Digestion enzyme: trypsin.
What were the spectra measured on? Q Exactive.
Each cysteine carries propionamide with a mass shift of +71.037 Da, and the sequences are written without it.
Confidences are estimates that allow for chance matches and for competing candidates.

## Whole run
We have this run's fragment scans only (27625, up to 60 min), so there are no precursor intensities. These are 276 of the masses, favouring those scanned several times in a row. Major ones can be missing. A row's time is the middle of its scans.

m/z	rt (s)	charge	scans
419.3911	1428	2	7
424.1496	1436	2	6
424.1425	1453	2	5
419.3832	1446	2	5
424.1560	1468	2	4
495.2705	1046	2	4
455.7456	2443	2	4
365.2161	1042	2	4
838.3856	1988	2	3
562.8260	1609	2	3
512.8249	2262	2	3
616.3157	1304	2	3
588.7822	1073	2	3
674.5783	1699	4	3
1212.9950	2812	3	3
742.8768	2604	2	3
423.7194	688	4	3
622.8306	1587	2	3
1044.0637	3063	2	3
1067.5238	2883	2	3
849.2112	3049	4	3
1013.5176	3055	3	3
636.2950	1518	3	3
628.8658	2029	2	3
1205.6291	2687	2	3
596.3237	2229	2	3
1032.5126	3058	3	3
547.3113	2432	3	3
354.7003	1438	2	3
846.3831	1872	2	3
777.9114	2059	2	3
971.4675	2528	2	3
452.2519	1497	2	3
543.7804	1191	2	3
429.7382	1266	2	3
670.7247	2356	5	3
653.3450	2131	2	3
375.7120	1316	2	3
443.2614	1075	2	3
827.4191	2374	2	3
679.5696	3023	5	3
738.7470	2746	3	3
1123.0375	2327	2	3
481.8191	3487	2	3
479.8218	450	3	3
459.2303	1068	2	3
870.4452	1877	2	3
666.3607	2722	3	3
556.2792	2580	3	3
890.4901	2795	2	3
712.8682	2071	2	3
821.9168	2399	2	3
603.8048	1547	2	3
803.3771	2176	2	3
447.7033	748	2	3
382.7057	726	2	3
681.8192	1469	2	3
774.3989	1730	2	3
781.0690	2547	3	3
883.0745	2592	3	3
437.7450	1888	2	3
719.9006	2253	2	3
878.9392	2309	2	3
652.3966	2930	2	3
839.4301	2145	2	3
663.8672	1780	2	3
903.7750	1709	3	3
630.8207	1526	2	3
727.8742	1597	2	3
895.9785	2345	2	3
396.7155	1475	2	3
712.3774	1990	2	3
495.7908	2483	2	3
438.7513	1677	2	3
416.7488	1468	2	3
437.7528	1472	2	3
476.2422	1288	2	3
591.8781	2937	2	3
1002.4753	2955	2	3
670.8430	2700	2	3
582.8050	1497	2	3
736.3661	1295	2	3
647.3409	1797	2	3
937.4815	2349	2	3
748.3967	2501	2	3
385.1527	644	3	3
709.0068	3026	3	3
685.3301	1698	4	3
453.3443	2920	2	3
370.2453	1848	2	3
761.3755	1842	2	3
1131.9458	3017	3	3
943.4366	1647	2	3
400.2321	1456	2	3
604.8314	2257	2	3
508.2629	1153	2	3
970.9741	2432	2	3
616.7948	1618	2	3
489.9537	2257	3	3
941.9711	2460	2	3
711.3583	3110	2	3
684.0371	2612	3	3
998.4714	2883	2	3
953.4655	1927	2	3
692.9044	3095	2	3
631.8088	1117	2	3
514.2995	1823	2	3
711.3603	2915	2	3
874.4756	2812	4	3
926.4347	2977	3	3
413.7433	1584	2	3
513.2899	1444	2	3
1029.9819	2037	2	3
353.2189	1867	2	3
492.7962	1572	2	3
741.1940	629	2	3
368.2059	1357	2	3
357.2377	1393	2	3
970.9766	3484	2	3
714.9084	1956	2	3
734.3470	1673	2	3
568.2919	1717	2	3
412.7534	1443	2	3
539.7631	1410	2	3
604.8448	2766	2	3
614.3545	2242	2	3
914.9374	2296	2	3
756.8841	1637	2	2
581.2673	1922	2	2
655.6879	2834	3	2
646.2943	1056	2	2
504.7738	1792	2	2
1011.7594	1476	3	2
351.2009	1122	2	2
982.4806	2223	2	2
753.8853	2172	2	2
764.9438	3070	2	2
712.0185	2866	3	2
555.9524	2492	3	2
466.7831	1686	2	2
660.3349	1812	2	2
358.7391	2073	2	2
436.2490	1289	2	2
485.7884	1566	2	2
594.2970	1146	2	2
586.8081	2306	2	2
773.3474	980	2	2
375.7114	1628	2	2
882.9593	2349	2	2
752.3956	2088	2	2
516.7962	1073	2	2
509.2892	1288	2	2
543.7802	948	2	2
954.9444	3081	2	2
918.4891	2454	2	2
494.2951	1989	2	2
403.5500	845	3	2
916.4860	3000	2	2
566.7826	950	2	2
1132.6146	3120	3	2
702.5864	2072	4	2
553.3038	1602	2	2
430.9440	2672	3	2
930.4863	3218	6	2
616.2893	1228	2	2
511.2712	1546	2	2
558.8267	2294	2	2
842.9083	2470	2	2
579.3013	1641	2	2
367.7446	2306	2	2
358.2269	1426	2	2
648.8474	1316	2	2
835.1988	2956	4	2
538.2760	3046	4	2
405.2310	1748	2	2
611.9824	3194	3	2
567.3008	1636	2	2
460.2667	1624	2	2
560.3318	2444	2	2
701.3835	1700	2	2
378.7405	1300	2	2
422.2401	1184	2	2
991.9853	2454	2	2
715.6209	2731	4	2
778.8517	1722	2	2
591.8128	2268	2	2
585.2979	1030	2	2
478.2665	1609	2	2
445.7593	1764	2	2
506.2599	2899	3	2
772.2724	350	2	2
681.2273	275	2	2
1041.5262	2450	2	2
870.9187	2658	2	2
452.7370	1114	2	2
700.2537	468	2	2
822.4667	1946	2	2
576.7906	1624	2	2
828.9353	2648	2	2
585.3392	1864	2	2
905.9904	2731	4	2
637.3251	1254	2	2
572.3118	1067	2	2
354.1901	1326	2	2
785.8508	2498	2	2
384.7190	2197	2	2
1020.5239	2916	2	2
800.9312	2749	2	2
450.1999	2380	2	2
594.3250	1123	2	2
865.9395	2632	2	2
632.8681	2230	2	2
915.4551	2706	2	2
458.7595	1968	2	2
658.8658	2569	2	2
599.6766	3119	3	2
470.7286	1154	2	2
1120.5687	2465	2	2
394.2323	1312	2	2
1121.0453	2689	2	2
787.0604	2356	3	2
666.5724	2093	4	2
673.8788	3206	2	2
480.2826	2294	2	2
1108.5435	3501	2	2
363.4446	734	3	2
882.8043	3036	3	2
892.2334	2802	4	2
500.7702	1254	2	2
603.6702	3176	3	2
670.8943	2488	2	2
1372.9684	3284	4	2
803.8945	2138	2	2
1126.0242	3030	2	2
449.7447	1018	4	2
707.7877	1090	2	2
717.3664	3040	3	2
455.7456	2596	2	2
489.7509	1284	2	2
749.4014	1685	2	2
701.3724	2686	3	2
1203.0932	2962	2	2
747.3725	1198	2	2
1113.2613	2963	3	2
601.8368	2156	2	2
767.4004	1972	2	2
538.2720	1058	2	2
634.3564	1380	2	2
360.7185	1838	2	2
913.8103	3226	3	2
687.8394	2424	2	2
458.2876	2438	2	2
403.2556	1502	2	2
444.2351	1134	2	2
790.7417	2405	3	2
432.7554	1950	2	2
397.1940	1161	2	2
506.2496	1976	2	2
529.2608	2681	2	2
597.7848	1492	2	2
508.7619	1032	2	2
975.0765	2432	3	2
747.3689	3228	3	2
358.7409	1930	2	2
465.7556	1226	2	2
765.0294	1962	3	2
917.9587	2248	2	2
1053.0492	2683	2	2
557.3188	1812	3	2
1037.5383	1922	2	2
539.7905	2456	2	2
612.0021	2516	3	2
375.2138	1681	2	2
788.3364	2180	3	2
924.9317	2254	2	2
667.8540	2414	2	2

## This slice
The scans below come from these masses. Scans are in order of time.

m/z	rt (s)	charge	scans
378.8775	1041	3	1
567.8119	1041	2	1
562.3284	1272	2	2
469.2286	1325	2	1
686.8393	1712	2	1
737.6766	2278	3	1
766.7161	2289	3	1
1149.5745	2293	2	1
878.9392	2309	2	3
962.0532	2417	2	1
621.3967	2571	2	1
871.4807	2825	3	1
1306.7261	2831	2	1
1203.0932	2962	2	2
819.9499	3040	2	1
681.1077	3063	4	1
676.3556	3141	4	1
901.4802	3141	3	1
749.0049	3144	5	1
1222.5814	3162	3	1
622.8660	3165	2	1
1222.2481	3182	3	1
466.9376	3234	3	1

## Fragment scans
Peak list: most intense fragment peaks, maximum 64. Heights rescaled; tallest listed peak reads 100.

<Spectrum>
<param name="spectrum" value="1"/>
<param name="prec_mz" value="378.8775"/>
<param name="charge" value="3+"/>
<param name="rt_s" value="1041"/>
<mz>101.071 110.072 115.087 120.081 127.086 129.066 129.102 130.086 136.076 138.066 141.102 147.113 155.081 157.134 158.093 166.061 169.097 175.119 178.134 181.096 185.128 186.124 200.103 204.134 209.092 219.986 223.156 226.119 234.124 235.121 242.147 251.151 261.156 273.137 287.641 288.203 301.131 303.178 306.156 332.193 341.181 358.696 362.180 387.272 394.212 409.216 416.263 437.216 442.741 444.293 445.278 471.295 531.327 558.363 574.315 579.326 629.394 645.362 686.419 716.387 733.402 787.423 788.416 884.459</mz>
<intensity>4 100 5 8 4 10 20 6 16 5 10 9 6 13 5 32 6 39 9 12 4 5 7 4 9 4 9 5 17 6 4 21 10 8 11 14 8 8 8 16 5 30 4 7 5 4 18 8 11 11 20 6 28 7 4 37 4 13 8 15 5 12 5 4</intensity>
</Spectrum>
Interpretation: IHPAHYLQR
Reliability: firm, 99%
Fragment assignments: 101.071 immonium Q, 110.072 immonium H, 136.076 immonium Y, 141.102 internal-PA-28, 158.093 y1-17, 169.097 internal-PA, 175.119 y1, 223.156 a2, 235.121 internal-HP, 251.151 b2, 273.137 internal-HY-28, 301.131 internal-HY, 303.178 y2, 306.156 internal-HPA, 341.181 y8^3, 358.696 y5^2, 394.212 y6^2, 416.263 y3, 442.741 y7^2, 579.326 y4, 716.387 y5, 787.423 y6

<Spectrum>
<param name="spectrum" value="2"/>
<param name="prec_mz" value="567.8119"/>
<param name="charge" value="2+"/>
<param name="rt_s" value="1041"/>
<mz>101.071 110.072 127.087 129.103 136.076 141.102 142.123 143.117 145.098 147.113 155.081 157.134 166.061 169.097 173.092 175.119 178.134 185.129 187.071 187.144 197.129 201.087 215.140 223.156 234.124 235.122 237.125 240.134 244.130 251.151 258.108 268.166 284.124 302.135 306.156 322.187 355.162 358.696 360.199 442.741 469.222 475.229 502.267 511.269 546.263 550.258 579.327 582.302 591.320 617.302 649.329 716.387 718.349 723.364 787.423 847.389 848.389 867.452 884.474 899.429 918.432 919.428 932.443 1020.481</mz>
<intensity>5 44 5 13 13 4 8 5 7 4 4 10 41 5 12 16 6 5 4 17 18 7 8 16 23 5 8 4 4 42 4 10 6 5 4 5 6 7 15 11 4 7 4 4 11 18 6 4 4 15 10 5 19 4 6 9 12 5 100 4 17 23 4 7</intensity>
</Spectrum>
The same neutral mass as scan 1, in a different charge state and at about the same time. Shared peaks include that scan's b2, y1, y4, y5, y5^2, y6 and y7^2.
Interpretation: IHPAHYLQR
Reliability: firm, 99%
Fragment assignments: 101.071 immonium Q, 110.072 immonium H, 136.076 immonium Y, 175.119 y1, 223.156 a2, 251.151 b2, 306.156 internal-HPA, 358.696 y5^2, 442.741 y7^2, 469.222 internal-PAHY, 511.269 y8^2, 579.327 y4, 582.302 internal-PAHYL, 716.387 y5, 787.423 y6, 867.452 y7-17, 884.474 y7

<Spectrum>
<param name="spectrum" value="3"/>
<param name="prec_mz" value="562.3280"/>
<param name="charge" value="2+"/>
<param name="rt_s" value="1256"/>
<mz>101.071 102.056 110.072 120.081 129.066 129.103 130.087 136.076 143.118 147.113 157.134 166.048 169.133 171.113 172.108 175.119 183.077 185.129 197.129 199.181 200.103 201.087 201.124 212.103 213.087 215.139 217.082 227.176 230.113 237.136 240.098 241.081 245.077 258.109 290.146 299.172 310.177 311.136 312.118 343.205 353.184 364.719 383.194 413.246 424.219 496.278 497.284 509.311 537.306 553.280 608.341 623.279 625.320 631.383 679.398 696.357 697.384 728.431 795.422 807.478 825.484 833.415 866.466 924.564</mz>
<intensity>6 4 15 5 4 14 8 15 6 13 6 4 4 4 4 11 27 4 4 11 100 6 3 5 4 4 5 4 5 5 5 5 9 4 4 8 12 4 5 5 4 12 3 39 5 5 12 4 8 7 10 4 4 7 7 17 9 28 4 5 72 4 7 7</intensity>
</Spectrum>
Interpretation: AQVPPGTALAAK
Reliability: good, 90%
Fragment assignments: 101.071 immonium Q, 129.103 y1-18, 130.087 y1-17, 147.113 y1, 157.134 internal-AL-28, 169.133 internal-VP-28, 172.108 a2, 183.077 b2-17, 185.129 internal-AL, 197.129 internal-VP, 200.103 b2, 201.124 y2-17, 212.103 internal-GTA-18, 230.113 internal-GTA, 299.172 b3, 353.184 internal-PPGT, 364.719 y8^2, 413.246 y9^2, 424.219 internal-PPGTA, 537.306 internal-PPGTAL, 631.383 y7, 728.431 y8, 807.478 y9-18, 825.484 y9

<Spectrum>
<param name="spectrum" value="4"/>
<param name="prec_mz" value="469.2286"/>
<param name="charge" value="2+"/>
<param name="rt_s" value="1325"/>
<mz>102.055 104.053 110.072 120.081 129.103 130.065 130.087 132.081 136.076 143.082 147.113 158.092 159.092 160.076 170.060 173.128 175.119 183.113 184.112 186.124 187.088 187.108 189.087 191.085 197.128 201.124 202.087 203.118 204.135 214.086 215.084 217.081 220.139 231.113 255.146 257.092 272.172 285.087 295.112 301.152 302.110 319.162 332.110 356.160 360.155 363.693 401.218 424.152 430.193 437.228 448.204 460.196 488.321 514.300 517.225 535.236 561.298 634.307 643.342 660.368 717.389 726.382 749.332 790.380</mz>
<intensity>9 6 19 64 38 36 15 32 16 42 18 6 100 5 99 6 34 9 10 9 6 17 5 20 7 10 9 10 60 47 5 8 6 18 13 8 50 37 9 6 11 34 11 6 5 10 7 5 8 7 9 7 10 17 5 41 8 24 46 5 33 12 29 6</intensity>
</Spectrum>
Interpretation: FM[Oxidation]EIEPR
Reliability: firm, 99%
Fragment assignments: 102.055 immonium E, 104.053 immonium M, 120.081 immonium F, 158.092 y1-17, 175.119 y1, 231.113 b2-64, 255.146 y2-17, 272.172 y2, 295.112 b2, 360.155 b3-64, 401.218 y3, 424.152 b3, 437.228 p-64^2, 514.300 y4, 643.342 y5, 726.382 y6-64, 790.380 y6

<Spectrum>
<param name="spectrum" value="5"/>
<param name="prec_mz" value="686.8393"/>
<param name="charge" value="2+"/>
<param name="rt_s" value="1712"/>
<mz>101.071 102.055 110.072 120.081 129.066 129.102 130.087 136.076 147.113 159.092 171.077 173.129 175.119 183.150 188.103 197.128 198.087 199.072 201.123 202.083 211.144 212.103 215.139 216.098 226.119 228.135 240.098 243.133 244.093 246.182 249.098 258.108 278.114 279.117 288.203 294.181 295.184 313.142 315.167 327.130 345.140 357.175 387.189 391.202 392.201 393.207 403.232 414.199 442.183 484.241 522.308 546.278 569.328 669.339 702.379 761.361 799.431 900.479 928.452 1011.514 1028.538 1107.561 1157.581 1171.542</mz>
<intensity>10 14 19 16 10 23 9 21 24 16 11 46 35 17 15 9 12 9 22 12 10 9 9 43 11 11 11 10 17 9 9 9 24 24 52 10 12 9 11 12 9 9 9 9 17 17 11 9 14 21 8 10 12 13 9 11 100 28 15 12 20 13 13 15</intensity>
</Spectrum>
Interpretation: NTEQTPALDDLR
Reliability: firm, 99%
Fragment assignments: 101.071 immonium Q, 102.055 immonium E, 175.119 y1, 188.103 a2, 198.087 b2-18, 199.072 b2-17, 216.098 b2, 288.203 y2, 327.130 b3-18, 345.140 b3, 403.232 y3, 702.379 y6, 799.431 y7, 900.479 y8, 1011.514 y9-17, 1028.538 y9, 1157.581 y10

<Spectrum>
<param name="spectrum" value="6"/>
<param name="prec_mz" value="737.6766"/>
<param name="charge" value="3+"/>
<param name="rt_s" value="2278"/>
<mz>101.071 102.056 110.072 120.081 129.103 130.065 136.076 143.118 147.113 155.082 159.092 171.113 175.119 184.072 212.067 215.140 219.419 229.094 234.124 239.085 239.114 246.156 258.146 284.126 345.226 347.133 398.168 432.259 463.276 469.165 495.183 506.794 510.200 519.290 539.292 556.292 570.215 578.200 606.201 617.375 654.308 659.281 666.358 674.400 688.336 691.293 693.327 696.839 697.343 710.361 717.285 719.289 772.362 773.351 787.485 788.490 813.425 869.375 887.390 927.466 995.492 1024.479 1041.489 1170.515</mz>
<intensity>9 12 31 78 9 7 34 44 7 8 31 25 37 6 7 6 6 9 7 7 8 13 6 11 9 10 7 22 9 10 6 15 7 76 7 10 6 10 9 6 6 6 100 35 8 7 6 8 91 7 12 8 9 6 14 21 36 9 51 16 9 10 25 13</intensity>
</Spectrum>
Interpretation: AVFTHTDDPGENNFFSSVAR
Reliability: firm, 99%
Fragment assignments: 102.056 immonium E, 110.072 immonium H, 120.081 immonium F, 143.118 a2, 155.082 internal-PG, 171.113 b2, 175.119 y1, 229.094 internal-NN, 239.114 internal-TH, 246.156 y2, 258.146 internal-SVA, 284.126 internal-PGE, 345.226 y3, 398.168 internal-PGEN, 432.259 y4, 469.165 internal-HTDD, 519.290 y5, 556.292 b5, 654.308 y12-17^2, 659.281 internal-PGENNF, 666.358 y6, 691.293 b13-17^2, 772.362 b7, 813.425 y7, 869.375 b8-18, 887.390 b8, 927.466 y8, 1024.479 y9-17, 1170.515 b11

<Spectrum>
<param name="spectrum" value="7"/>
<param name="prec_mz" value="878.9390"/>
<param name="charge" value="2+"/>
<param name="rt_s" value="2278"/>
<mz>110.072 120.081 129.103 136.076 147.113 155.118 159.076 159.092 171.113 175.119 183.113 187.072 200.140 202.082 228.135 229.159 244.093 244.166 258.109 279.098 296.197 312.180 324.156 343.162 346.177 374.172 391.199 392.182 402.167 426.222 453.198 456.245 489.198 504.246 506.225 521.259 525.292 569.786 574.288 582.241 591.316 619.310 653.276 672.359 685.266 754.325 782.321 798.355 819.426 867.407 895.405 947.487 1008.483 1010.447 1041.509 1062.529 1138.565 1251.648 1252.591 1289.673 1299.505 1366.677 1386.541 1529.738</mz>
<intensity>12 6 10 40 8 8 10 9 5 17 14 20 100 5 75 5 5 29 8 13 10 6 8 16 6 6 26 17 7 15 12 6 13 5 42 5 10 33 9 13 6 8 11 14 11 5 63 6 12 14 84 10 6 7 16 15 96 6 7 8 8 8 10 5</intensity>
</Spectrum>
Interpretation: NLYDLPPEEEAEIPK
Reliability: firm, 99%
Fragment assignments: 129.103 y1-18, 136.076 immonium Y, 147.113 y1, 200.140 a2, 228.135 b2, 244.166 y2, 279.098 internal-YD, 324.156 internal-PPE, 374.172 b3-17, 391.199 b3, 392.182 internal-LYD, 453.198 internal-PPEE, 489.198 b4-17, 506.225 b4, 521.259 y9^2, 569.786 y10^2, 582.241 internal-PPEEE, 591.316 a5, 619.310 b5, 653.276 internal-PPEEEA, 685.266 internal-PEEEAE, 1041.509 y9, 1138.565 y10, 1251.648 y11, 1366.677 y12, 1529.738 y13

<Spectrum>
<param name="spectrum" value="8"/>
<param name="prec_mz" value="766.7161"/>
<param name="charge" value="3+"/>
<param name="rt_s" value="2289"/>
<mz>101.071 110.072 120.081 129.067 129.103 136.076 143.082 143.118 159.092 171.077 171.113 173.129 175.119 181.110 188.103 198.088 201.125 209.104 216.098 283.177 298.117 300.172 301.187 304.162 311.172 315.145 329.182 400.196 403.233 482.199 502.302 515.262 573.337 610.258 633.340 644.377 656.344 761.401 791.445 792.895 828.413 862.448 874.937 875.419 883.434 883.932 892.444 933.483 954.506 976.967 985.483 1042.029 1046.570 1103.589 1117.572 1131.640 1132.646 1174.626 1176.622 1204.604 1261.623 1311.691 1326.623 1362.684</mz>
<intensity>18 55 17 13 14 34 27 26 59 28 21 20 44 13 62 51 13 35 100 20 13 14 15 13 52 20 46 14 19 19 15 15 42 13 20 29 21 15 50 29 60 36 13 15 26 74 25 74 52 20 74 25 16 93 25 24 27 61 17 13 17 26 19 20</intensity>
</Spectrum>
Interpretation: NTLWQAGTDHAGIATQMVVER
Reliability: firm, 99%
Fragment assignments: 101.071 immonium Q, 110.072 immonium H, 129.067 internal-AG, 143.118 internal-GI-28, 159.092 immonium W, 171.113 internal-GI, 175.119 y1, 181.110 internal-HA-28, 188.103 a2, 198.088 b2-18, 209.104 internal-HA, 216.098 b2, 300.172 internal-LW, 301.187 a3, 304.162 y2, 311.172 b3-18, 315.145 internal-WQ, 329.182 b3, 403.233 y3, 502.302 y4, 515.262 b4, 633.340 y5, 656.344 y12^2, 761.401 y6, 792.895 y15^2, 828.413 y16^2, 862.448 y7, 883.434 y17-18^2, 883.932 y17-17^2, 892.444 y17^2, 933.483 y8, 976.967 y18-17^2, 985.483 y18^2, 1042.029 y19^2, 1046.570 y9, 1103.589 y10, 1174.626 y11, 1311.691 y12

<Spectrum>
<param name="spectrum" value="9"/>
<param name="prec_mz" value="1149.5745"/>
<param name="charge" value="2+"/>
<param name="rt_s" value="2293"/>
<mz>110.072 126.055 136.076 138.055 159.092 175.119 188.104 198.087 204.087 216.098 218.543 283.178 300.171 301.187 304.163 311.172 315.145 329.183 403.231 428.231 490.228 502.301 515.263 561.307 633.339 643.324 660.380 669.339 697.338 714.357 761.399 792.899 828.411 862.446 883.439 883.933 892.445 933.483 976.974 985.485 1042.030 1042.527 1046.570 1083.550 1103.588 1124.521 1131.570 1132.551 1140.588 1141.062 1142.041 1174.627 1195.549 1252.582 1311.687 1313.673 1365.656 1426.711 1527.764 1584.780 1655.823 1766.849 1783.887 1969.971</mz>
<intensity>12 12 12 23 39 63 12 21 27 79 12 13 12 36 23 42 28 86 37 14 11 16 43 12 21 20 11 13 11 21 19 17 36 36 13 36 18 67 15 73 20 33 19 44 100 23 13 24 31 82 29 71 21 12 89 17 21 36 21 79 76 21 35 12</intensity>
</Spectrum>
Same neutral mass as scan 8, in a different charge state and at about the same time. The peaks in common include scan 8's y10, y11, y12, y15^2, y16^2, y17^2, y18^2 and y19^2.
Interpretation: NTLWQAGTDHAGIATQMVVER
Reliability: firm, 99%
Fragment assignments: 110.072 immonium H, 159.092 immonium W, 175.119 y1, 188.104 a2, 198.087 b2-18, 216.098 b2, 300.171 internal-LW, 301.187 a3, 304.163 y2, 311.172 b3-18, 315.145 internal-WQ, 329.183 b3, 403.231 y3, 428.231 internal-LWQ, 502.301 y4, 515.263 b4, 633.339 y5, 643.324 b5, 697.338 b6-17, 714.357 b6, 761.399 y6, 792.899 y15^2, 828.411 y16^2, 862.446 y7, 883.439 y17-18^2, 883.933 y17-17^2, 892.445 y17^2, 933.483 y8, 976.974 y18-17^2, 985.485 y18^2, 1042.030 y19^2, 1042.527 y19^2 M+1, 1046.570 y9, 1083.550 y20-18^2, 1103.588 y10, 1124.521 b10, 1141.062 p-17^2, 1174.627 y11, 1195.549 b11, 1252.582 b12, 1311.687 y12, 1365.656 b13, 1426.711 y13, 1527.764 y14, 1584.780 y15, 1655.823 y16, 1766.849 y17-17, 1783.887 y17, 1969.971 y18

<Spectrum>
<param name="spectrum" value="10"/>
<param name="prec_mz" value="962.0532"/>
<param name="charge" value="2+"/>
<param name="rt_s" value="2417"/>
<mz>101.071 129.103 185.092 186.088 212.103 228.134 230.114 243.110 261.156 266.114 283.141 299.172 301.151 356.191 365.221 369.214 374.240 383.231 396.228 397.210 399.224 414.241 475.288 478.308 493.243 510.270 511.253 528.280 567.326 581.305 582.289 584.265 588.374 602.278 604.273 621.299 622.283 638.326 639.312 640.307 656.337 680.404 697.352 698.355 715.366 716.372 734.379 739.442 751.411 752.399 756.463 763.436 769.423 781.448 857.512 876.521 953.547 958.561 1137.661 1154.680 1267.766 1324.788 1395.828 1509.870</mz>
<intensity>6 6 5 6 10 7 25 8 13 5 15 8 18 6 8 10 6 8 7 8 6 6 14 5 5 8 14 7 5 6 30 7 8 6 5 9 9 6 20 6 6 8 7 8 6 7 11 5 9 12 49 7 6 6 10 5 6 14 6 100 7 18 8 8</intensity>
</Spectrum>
Interpretation: QTALNAGLPVTTPALTINK
Reliability: firm, 99%
Fragment assignments: 101.071 a1, 129.103 y1-18, 186.088 internal-NA, 212.103 b2-18, 228.134 internal-LN, 230.114 b2, 243.110 internal-NAG, 261.156 y2, 283.141 b3-18, 299.172 internal-ALN, 301.151 b3, 356.191 internal-LNAG, 374.240 y3, 383.231 internal-TPAL, 396.228 b4-18, 397.210 b4-17, 399.224 internal-PVTT, 475.288 y4, 510.270 b5-18, 511.253 b5-17, 528.280 b5, 581.305 b6-18, 582.289 b6-17, 588.374 y5, 638.326 b7-18, 639.312 b7-17, 656.337 b7, 739.442 y7-17, 751.411 b8-18, 752.399 b8-17, 756.463 y7, 769.423 b8, 857.512 y8, 953.547 p-17^2, 958.561 y9, 1137.661 y11-17, 1154.680 y11, 1267.766 y12, 1324.788 y13, 1395.828 y14, 1509.870 y15

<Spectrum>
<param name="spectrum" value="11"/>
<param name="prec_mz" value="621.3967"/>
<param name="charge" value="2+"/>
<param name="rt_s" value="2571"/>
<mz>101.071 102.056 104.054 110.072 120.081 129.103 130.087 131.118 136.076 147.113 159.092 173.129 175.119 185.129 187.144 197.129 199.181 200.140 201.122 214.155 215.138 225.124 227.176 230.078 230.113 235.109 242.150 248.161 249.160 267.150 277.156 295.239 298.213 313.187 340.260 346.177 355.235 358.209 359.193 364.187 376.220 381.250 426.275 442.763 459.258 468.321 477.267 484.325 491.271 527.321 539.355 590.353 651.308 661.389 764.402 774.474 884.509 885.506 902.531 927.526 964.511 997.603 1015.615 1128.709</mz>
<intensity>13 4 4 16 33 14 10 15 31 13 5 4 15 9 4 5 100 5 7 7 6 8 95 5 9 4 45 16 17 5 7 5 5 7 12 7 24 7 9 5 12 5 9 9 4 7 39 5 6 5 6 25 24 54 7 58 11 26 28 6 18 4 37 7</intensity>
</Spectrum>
Interpretation: ILLQLALTQTK
Reliability: firm, 99%
Fragment assignments: 101.071 immonium Q, 129.103 y1-18, 130.087 y1-17, 147.113 y1, 185.129 internal-LA, 187.144 internal-LT-28, 197.129 internal-LT-18, 199.181 a2, 214.155 internal-LQ-28, 215.138 internal-LT, 227.176 b2, 230.113 internal-TQ, 242.150 internal-LQ, 248.161 y2, 298.213 internal-LAL, 313.187 internal-QLA, 340.260 b3, 355.235 internal-LLQ, 358.209 y3-18, 359.193 y3-17, 376.220 y3, 426.275 internal-LQLA, 442.763 y8-18^2, 459.258 y4-18, 468.321 b4, 477.267 y4, 590.353 y5, 661.389 y6, 774.474 y7, 885.506 y8-17, 902.531 y8, 997.603 y9-18, 1015.615 y9, 1128.709 y10

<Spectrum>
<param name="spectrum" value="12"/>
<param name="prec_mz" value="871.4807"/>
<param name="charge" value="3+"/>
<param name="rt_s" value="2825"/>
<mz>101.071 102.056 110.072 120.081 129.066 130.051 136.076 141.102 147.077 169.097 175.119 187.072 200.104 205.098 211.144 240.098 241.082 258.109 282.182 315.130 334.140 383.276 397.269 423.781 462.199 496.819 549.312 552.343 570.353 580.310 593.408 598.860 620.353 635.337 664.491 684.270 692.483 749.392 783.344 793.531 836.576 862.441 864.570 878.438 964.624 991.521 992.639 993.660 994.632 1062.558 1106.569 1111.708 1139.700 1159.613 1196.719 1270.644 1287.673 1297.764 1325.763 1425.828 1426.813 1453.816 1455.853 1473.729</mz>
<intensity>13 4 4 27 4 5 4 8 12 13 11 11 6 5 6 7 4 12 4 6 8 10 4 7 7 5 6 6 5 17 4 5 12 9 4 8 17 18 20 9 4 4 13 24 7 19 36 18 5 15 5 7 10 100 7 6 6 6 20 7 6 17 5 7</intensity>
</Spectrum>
Interpretation: ILRPLVTAQFGEQPALEEANFIR
Reliability: firm, 99%
Fragment assignments: 101.071 immonium Q, 102.056 immonium E, 120.081 immonium F, 141.102 internal-PA-28, 169.097 internal-PA, 175.119 y1, 187.072 internal-GE, 200.104 internal-AQ, 205.098 internal-FG, 211.144 internal-PL, 240.098 internal-EQ-18, 258.109 internal-EQ, 282.182 internal-PAL, 315.130 internal-GEQ, 334.140 internal-FGE, 383.276 b3, 397.269 b7^2, 423.781 b8-18^2, 462.199 internal-QFGE, 496.819 b9^2, 549.312 y4, 570.353 b10^2, 580.310 y10^2, 593.408 b5, 598.860 b11^2, 620.353 y5, 635.337 y11-18^2, 664.491 a6, 692.483 b6, 749.392 y6, 793.531 b7, 836.576 a8, 864.570 b8, 878.438 y7, 991.521 y8, 992.639 b9, 1062.558 y9, 1106.569 y20-18^2, 1111.708 a10, 1139.700 b10, 1159.613 y10, 1196.719 b11, 1270.644 y11-17, 1287.673 y11, 1297.764 a12, 1325.763 b12, 1425.828 a13, 1453.816 b13, 1473.729 y13

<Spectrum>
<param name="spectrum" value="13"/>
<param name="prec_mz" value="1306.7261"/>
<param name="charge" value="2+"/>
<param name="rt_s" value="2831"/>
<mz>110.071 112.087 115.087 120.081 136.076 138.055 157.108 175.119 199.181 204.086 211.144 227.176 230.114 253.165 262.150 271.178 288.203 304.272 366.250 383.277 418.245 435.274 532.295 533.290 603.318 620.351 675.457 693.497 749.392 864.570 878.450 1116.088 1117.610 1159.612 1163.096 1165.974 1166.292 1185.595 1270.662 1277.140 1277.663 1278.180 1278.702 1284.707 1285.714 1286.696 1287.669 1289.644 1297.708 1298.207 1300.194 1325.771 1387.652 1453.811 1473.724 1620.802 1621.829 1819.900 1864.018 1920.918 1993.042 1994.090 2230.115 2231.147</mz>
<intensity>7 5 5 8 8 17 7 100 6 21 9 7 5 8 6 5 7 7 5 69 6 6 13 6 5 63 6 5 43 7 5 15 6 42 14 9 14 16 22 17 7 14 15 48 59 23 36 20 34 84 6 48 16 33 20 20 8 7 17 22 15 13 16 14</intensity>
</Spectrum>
Same neutral mass as scan 12, at another charge and at about the same time. Shared peaks include that scan's b13, y1, y5, y6, y7, y10, y11 and y13.
Interpretation: ILRPLVTAQFGEQPALEEANFIR
Reliability: good, 90%
Fragment assignments: 112.087 immonium R-17, 120.081 immonium F, 157.108 y1-18, 175.119 y1, 199.181 a2, 211.144 internal-PL, 227.176 b2, 271.178 y2-17, 288.203 y2, 366.250 b3-17, 383.277 b3, 418.245 y3-17, 435.274 y3, 532.295 y4-17, 603.318 y5-17, 620.351 y5, 675.457 b6-17, 749.392 y6, 864.570 b8, 878.450 y7, 1159.612 y10, 1163.096 b21^2, 1270.662 y11-17, 1287.669 y11, 1297.708 p-18^2, 1298.207 p-17^2, 1325.771 b12, 1453.811 b13, 1473.724 y13, 1620.802 y14, 1819.900 y16, 1864.018 b17, 1920.918 y17, 1993.042 b18, 2230.115 y20

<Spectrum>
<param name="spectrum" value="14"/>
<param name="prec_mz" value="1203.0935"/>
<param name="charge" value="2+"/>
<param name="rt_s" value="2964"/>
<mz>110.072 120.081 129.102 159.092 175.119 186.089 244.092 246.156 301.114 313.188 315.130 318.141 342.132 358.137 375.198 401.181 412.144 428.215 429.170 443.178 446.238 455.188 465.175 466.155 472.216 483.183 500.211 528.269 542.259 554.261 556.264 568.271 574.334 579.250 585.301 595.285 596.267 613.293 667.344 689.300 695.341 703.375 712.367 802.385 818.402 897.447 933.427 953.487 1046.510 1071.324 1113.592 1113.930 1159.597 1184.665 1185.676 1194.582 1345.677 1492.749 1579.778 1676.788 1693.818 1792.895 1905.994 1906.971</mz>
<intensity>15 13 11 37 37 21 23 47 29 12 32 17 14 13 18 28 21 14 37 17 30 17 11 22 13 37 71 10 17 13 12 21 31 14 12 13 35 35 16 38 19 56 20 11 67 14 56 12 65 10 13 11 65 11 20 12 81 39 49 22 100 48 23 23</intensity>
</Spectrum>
Interpretation: ANDQALVNSFWLLDDEKAEAR
Reliability: firm, 99%
Fragment assignments: 120.081 immonium F, 159.092 immonium W, 175.119 y1, 186.089 b2, 244.092 internal-DQ, 246.156 y2, 301.114 b3, 313.188 internal-QAL, 315.130 internal-DQA, 358.137 internal-NDQ, 375.198 y3, 401.181 a4, 412.144 b4-17, 428.215 internal-DQAL, 429.170 b4, 446.238 y4, 472.216 a5, 483.183 b5-17, 500.211 b5, 574.334 y5, 585.301 a6, 595.285 b6-18, 596.267 b6-17, 613.293 b6, 695.341 b7-17, 703.375 y6, 712.367 b7, 818.402 y7, 933.427 y8, 953.487 y16^2, 1046.510 y9, 1159.597 y10, 1194.582 p-17^2, 1345.677 y11, 1492.749 y12, 1579.778 y13, 1676.788 y14-17, 1693.818 y14, 1792.895 y15, 1905.994 y16

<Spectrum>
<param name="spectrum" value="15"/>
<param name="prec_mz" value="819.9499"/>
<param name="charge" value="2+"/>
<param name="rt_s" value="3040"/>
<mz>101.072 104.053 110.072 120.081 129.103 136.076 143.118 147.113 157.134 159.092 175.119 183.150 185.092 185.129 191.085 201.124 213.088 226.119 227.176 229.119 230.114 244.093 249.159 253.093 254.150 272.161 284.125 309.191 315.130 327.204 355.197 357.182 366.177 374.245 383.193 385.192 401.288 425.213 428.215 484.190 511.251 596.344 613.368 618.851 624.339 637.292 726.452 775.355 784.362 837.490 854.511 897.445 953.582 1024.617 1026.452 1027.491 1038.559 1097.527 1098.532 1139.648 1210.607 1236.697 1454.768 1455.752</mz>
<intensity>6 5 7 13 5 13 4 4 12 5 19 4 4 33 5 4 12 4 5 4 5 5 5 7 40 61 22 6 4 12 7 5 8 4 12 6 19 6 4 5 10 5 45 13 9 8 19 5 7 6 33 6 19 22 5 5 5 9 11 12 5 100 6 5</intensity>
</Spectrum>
Interpretation: IASMPDAVQIPDLLR
Reliability: firm, 99%
Fragment assignments: 101.072 immonium Q, 104.053 immonium M, 157.134 a2, 175.119 y1, 185.092 internal-PD-28, 185.129 b2, 201.124 internal-DL-28, 213.088 internal-PD, 227.176 internal-LL, 229.119 internal-DL, 254.150 b3-18, 272.161 b3, 284.125 internal-PDA, 383.193 internal-PDAV, 385.192 b4-18, 401.288 y3, 511.251 internal-PDAVQ, 596.344 y5-17, 613.368 y5, 618.851 y11^2, 624.339 internal-PDAVQI, 726.452 y6, 837.490 y7-17, 854.511 y7, 953.582 y8, 1024.617 y9, 1139.648 y10, 1236.697 y11, 1454.768 y13

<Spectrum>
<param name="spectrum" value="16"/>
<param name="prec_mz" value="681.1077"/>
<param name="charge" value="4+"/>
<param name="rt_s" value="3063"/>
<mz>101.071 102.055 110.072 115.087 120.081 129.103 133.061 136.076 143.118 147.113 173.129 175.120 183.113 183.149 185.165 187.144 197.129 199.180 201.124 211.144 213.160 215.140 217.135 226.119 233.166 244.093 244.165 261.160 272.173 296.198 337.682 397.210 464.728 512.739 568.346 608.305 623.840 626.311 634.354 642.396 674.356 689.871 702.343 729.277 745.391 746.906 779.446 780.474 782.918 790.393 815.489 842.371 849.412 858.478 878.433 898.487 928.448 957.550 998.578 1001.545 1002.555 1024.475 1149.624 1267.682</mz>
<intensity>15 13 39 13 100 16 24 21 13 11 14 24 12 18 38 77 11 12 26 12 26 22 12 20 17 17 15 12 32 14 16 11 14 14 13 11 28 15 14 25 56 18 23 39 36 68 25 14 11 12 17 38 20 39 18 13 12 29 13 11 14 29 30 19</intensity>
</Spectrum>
Interpretation: HM[Oxidation]LSDEILSLAPQGGFNLHGSLLPR at M+3
Reliability: good, 85%
Fragment assignments: 101.071 immonium Q, 102.055 immonium E, 110.072 immonium H, 120.081 immonium F, 175.120 y1, 272.173 y2, 512.739 b9-18^2, 568.346 y5-17, 634.354 y12^2, 642.396 y6, 689.871 y13-17^2, 729.277 b6, 745.391 y21^3, 746.906 y14^2, 779.446 y7, 842.371 b7, 1024.475 b9-18, 1267.682 y12

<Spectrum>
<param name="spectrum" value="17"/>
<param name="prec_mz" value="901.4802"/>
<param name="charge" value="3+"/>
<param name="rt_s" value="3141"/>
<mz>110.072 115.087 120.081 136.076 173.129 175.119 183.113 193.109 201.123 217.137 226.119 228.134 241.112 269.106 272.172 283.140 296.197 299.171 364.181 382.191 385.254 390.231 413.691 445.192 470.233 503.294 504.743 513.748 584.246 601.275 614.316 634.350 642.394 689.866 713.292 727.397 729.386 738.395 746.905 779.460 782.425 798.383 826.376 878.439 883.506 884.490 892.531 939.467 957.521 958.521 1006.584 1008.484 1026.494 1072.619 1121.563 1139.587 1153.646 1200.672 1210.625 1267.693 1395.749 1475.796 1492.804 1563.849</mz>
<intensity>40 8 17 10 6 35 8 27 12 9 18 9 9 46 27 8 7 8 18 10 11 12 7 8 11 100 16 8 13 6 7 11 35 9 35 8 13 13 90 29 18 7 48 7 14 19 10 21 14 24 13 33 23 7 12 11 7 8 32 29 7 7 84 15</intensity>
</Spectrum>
Interpretation: HMLSDEILSLAPQGGFNLHGSLLPR
Reliability: firm, 99%
Fragment assignments: 110.072 immonium H, 120.081 immonium F, 173.129 internal-LS-28, 175.119 y1, 183.113 internal-LS-18, 201.123 internal-LS, 226.119 internal-PQ, 228.134 internal-NL, 241.112 a2, 269.106 b2, 272.172 y2, 283.140 internal-PQG, 364.181 b3-18, 382.191 b3, 385.254 y3, 390.231 y7^2, 413.691 b7^2, 445.192 internal-LSDE, 470.233 b8^2, 504.743 b9-18^2, 513.748 b9^2, 584.246 b5, 601.275 internal-PQGGFN, 634.350 y12^2, 642.394 y6, 689.866 y13-17^2, 713.292 b6, 738.395 y14-17^2, 746.905 y14^2, 779.460 y7, 782.425 y15^2, 798.383 a7, 826.376 b7, 892.531 y8, 939.467 b8, 1006.584 y9, 1008.484 b9-18, 1026.494 b9, 1121.563 b10-18, 1139.587 b10, 1153.646 y10, 1210.625 b11, 1267.693 y12, 1395.749 y13, 1475.796 y14-17, 1492.804 y14, 1563.849 y15

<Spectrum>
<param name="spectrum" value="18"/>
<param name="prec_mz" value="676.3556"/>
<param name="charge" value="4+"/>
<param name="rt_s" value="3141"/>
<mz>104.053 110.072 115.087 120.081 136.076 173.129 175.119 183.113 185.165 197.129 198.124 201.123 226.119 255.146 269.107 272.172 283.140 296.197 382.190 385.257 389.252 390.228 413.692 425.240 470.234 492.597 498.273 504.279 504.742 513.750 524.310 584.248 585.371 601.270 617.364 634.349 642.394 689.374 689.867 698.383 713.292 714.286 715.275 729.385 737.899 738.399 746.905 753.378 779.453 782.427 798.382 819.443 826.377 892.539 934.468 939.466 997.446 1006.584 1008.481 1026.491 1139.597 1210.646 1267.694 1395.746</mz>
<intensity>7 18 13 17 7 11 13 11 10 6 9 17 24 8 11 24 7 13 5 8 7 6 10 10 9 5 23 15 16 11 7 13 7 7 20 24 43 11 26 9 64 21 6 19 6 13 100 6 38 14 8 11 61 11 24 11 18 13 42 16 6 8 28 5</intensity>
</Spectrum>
Same neutral mass as scan 17, at another charge and at about the same time. Recurring here: scan 17's y7^2, y8, y9, y12, y12^2, y13, y14^2 and y15^2.
Interpretation: HMLSDEILSLAPQGGFNLHGSLLPR
Reliability: good, 90%
Fragment assignments: 104.053 immonium M, 110.072 immonium H, 120.081 immonium F, 173.129 internal-LS-28, 175.119 y1, 183.113 internal-LS-18, 198.124 internal-PQ-28, 201.123 internal-LS, 226.119 internal-PQ, 255.146 y2-17, 269.107 b2, 272.172 y2, 283.140 internal-PQG, 382.190 b3, 385.257 y3, 390.228 y7^2, 413.692 b7^2, 470.234 b8^2, 498.273 y14^3, 504.742 b9-18^2, 513.750 b9^2, 584.248 b5, 585.371 y5, 601.270 internal-PQGGFN, 634.349 y12^2, 642.394 y6, 689.374 y13-18^2, 689.867 y13-17^2, 698.383 y13^2, 713.292 b6, 737.899 y14-18^2, 738.399 y14-17^2, 746.905 y14^2, 779.453 y7, 782.427 y15^2, 798.382 a7, 826.377 b7, 892.539 y8, 939.466 b8, 1006.584 y9, 1008.481 b9-18, 1026.491 b9, 1267.694 y12, 1395.746 y13

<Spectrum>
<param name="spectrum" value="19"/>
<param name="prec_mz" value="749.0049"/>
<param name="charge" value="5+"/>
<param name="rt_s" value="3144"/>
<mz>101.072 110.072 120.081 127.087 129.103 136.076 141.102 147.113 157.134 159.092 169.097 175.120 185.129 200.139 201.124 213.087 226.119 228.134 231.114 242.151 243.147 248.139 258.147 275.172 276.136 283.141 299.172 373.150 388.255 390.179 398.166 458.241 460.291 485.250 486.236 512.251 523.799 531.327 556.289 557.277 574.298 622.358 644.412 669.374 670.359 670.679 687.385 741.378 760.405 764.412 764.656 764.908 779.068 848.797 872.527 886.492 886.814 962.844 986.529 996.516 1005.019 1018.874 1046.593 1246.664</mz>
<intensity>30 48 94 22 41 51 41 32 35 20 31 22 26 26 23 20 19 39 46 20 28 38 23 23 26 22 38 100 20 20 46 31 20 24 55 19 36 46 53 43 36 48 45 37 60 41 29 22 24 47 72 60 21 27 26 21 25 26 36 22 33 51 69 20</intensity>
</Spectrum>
Interpretation: QFNLALPANDLESLRPHVQITHAEPDLVSFLQK
Reliability: fair, 80%
Other contenders: QFNLALPADELEALRPHVQITHAEPDLVSFLQK at M+1 [speculative, 10%]
More than one peptide fits the precursor and some of the fragments.
Fragment assignments for the leading candidate: 101.072 a1, 110.072 immonium H, 120.081 immonium F, 129.103 y1-18, 141.102 internal-PA-28, 147.113 y1, 157.134 internal-LA-28, 169.097 internal-PA, 185.129 internal-LA, 200.139 internal-NL-28, 201.124 internal-SL, 213.087 internal-PD, 228.134 internal-NL, 242.151 internal-QI, 248.139 a2, 258.147 y2-17, 275.172 y2, 276.136 b2, 283.141 internal-PAN, 299.172 internal-NLA, 373.150 b3-17, 388.255 y3, 390.179 b3, 398.166 internal-PAND, 485.250 b4-18, 486.236 b4-17, 523.799 y9^2, 556.289 b5-18, 557.277 b5-17, 574.298 b5, 622.358 y5, 669.374 b6-18, 670.359 b6-17, 687.385 b6, 848.797 y22^3, 886.492 y23^3, 962.844 y25^3, 986.529 y26^3, 1018.874 y27^3, 1046.593 y9, 1246.664 y11

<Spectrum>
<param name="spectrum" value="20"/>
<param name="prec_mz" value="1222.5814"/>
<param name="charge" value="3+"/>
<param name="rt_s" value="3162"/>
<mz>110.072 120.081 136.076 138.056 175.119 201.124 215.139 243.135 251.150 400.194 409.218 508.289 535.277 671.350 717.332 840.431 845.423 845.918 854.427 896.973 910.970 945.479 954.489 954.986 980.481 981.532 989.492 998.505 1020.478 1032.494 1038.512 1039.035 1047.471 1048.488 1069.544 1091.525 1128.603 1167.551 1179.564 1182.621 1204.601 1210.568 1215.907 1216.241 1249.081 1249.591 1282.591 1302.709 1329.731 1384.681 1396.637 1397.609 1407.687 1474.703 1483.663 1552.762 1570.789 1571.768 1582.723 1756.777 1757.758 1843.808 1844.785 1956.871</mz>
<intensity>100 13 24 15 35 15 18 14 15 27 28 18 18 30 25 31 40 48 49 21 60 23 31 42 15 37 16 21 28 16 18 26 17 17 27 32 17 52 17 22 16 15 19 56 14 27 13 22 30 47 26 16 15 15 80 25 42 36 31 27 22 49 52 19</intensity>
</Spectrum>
Interpretation: ENRPGYPAIAISDVSHLSCVSNDFGYEYVFSR at M+2
Reliability: firm, 99%
Fragment assignments: 110.072 immonium H, 120.081 immonium F, 136.076 immonium Y, 175.119 y1, 201.124 internal-IS, 251.150 internal-HL, 400.194 b3, 409.218 y3, 508.289 y4, 535.277 b10^2, 671.350 y5, 717.332 b6, 845.423 b16-18^2, 845.918 b16-17^2, 854.427 b16^2, 910.970 b17^2, 945.479 b18-18^2, 954.489 b18^2, 954.986 b18^2 M+1, 980.481 b9-18, 998.505 b9, 1020.478 y8, 1032.494 b19-18^2, 1047.471 y17^2, 1069.544 b10, 1167.551 y9, 1182.621 b11, 1215.907 p-18^3, 1216.241 p-17^3, 1249.081 b23^2, 1249.591 b23^2 M+1, 1282.591 y10, 1384.681 b13, 1396.637 y11, 1483.663 y12, 1552.762 b15-18, 1570.789 b15, 1582.723 y13, 1756.777 y14, 1843.808 y15, 1956.871 y16

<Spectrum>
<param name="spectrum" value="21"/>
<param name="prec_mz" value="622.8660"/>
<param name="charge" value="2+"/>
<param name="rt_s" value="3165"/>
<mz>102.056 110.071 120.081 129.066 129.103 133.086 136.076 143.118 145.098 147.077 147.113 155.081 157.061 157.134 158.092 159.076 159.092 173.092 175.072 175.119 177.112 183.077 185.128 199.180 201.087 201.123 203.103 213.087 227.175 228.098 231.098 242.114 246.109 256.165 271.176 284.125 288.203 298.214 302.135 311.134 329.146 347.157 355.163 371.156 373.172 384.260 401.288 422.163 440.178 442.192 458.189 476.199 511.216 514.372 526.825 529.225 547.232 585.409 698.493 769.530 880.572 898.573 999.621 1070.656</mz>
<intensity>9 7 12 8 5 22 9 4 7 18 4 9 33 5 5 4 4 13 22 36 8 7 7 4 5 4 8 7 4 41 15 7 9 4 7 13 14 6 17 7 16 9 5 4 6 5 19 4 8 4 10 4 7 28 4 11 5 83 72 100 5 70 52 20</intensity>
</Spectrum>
Interpretation: SSATEAIALLLR
Reliability: firm, 99%
Fragment assignments: 102.056 immonium E, 145.098 internal-AT-28, 147.077 a2, 155.081 internal-AT-18, 157.061 b2-18, 157.134 internal-AI-28, 158.092 y1-17, 159.076 internal-SA, 173.092 internal-AT, 175.072 b2, 175.119 y1, 183.077 internal-EA-18, 185.128 internal-AI, 199.180 internal-LL-28, 201.087 internal-EA, 203.103 internal-TE-28, 213.087 internal-TE-18, 227.175 internal-LL, 228.098 b3-18, 231.098 internal-TE, 246.109 b3, 256.165 internal-AIA, 271.176 y2-17, 284.125 internal-ATE-18, 288.203 y2, 298.214 internal-IAL, 302.135 internal-ATE, 329.146 b4-18, 347.157 b4, 373.172 internal-ATEA, 384.260 y3-17, 401.288 y3, 458.189 b5-18, 476.199 b5, 514.372 y4, 526.825 y10-18^2, 529.225 b6-18, 547.232 b6, 585.409 y5, 698.493 y6, 769.530 y7, 898.573 y8, 999.621 y9, 1070.656 y10

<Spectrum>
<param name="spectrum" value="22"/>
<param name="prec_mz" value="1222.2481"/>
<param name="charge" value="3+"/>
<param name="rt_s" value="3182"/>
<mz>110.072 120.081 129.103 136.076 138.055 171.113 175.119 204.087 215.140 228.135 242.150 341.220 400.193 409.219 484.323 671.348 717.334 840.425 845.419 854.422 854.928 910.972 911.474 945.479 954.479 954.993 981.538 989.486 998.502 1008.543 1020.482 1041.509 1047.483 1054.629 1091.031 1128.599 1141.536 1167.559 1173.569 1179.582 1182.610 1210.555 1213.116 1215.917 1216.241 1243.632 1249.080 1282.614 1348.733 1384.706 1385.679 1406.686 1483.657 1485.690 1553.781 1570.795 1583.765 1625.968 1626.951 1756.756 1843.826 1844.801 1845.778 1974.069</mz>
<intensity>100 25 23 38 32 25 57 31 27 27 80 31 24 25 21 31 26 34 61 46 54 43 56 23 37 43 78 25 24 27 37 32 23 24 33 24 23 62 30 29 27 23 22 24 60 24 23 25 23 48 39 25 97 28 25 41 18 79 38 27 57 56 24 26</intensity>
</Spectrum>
Interpretation: ENRPGYPAIAISDVSHLSCVSNDFGYEYVFSR at M+1
Reliability: firm, 99%
Fragment assignments: 110.072 immonium H, 120.081 immonium F, 136.076 immonium Y, 175.119 y1, 400.193 b3, 409.219 y3, 671.348 y5, 717.334 b6, 845.419 b16-18^2, 854.422 b16^2, 854.928 b16^2 M+1, 910.972 b17^2, 911.474 b17^2 M+1, 945.479 b18-18^2, 954.479 b18^2, 998.502 b9, 1020.482 y8, 1041.509 b19^2, 1047.483 y17^2, 1091.031 b20^2, 1167.559 y9, 1182.610 b11, 1215.917 p-18^3, 1216.241 p-17^3, 1249.080 b23^2, 1384.706 b13, 1483.657 y12, 1553.781 b15-17, 1570.795 b15, 1756.756 y14, 1843.826 y15

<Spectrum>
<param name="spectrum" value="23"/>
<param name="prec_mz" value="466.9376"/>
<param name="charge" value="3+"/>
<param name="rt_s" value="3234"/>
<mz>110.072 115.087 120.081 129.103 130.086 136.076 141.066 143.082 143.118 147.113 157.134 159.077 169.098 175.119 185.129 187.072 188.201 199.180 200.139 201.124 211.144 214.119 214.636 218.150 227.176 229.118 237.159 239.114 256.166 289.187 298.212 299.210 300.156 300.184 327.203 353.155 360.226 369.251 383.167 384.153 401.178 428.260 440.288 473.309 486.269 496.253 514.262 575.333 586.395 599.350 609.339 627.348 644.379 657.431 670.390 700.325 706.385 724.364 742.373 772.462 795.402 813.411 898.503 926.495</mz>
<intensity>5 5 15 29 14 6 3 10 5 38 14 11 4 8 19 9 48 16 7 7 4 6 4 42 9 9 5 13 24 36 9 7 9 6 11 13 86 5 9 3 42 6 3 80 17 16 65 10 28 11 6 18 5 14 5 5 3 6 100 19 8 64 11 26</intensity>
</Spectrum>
Interpretation: ERDLLDALIAAAK
Reliability: firm, 99%
Fragment assignments: 115.087 internal-AA-28, 129.103 y1-18, 130.086 y1-17, 143.082 internal-AA, 147.113 y1, 157.134 internal-AL-28, 159.077 internal-DA-28, 185.129 internal-AL, 187.072 internal-DA, 199.180 internal-LL-28, 200.139 y2-18, 201.124 y2-17, 214.119 internal-AAA, 218.150 y2, 227.176 internal-LL, 229.118 internal-DL, 237.159 y5^2, 256.166 internal-IAA, 289.187 y3, 298.212 internal-ALI, 300.156 internal-LDA, 327.203 internal-IAAA, 360.226 y4, 369.251 internal-ALIA, 383.167 b3-18, 384.153 b3-17, 401.178 b3, 473.309 y5, 486.269 a4, 496.253 b4-18, 514.262 b4, 586.395 y6, 599.350 a5, 609.339 b5-18, 627.348 b5, 657.431 y7, 724.364 b6-18, 742.373 b6, 772.462 y8, 795.402 b7-18, 813.411 b7, 898.503 a8, 926.495 b8

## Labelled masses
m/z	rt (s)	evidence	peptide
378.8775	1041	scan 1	IHPAHYLQR
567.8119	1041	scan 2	IHPAHYLQR
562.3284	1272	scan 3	AQVPPGTALAAK
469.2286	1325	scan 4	FM[Oxidation]EIEPR
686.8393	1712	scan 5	NTEQTPALDDLR
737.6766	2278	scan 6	AVFTHTDDPGENNFFSSVAR
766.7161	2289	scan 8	NTLWQAGTDHAGIATQMVVER
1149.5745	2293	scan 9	NTLWQAGTDHAGIATQMVVER
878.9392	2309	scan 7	NLYDLPPEEEAEIPK
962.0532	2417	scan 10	QTALNAGLPVTTPALTINK
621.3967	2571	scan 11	ILLQLALTQTK
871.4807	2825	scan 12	ILRPLVTAQFGEQPALEEANFIR
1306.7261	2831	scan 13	ILRPLVTAQFGEQPALEEANFIR
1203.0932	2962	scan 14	ANDQALVNSFWLLDDEKAEAR
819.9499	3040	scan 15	IASMPDAVQIPDLLR
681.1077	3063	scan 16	HM[Oxidation]LSDEILSLAPQGGFNLHGSLLPR at M+3
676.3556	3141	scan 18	HMLSDEILSLAPQGGFNLHGSLLPR
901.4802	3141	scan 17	HMLSDEILSLAPQGGFNLHGSLLPR
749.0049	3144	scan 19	QFNLALPANDLESLRPHVQITHAEPDLVSFLQK (uncertain)
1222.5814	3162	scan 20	ENRPGYPAIAISDVSHLSCVSNDFGYEYVFSR at M+2
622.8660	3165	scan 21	SSATEAIALLLR
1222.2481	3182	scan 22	ENRPGYPAIAISDVSHLSCVSNDFGYEYVFSR at M+1
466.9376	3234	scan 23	ERDLLDALIAAAK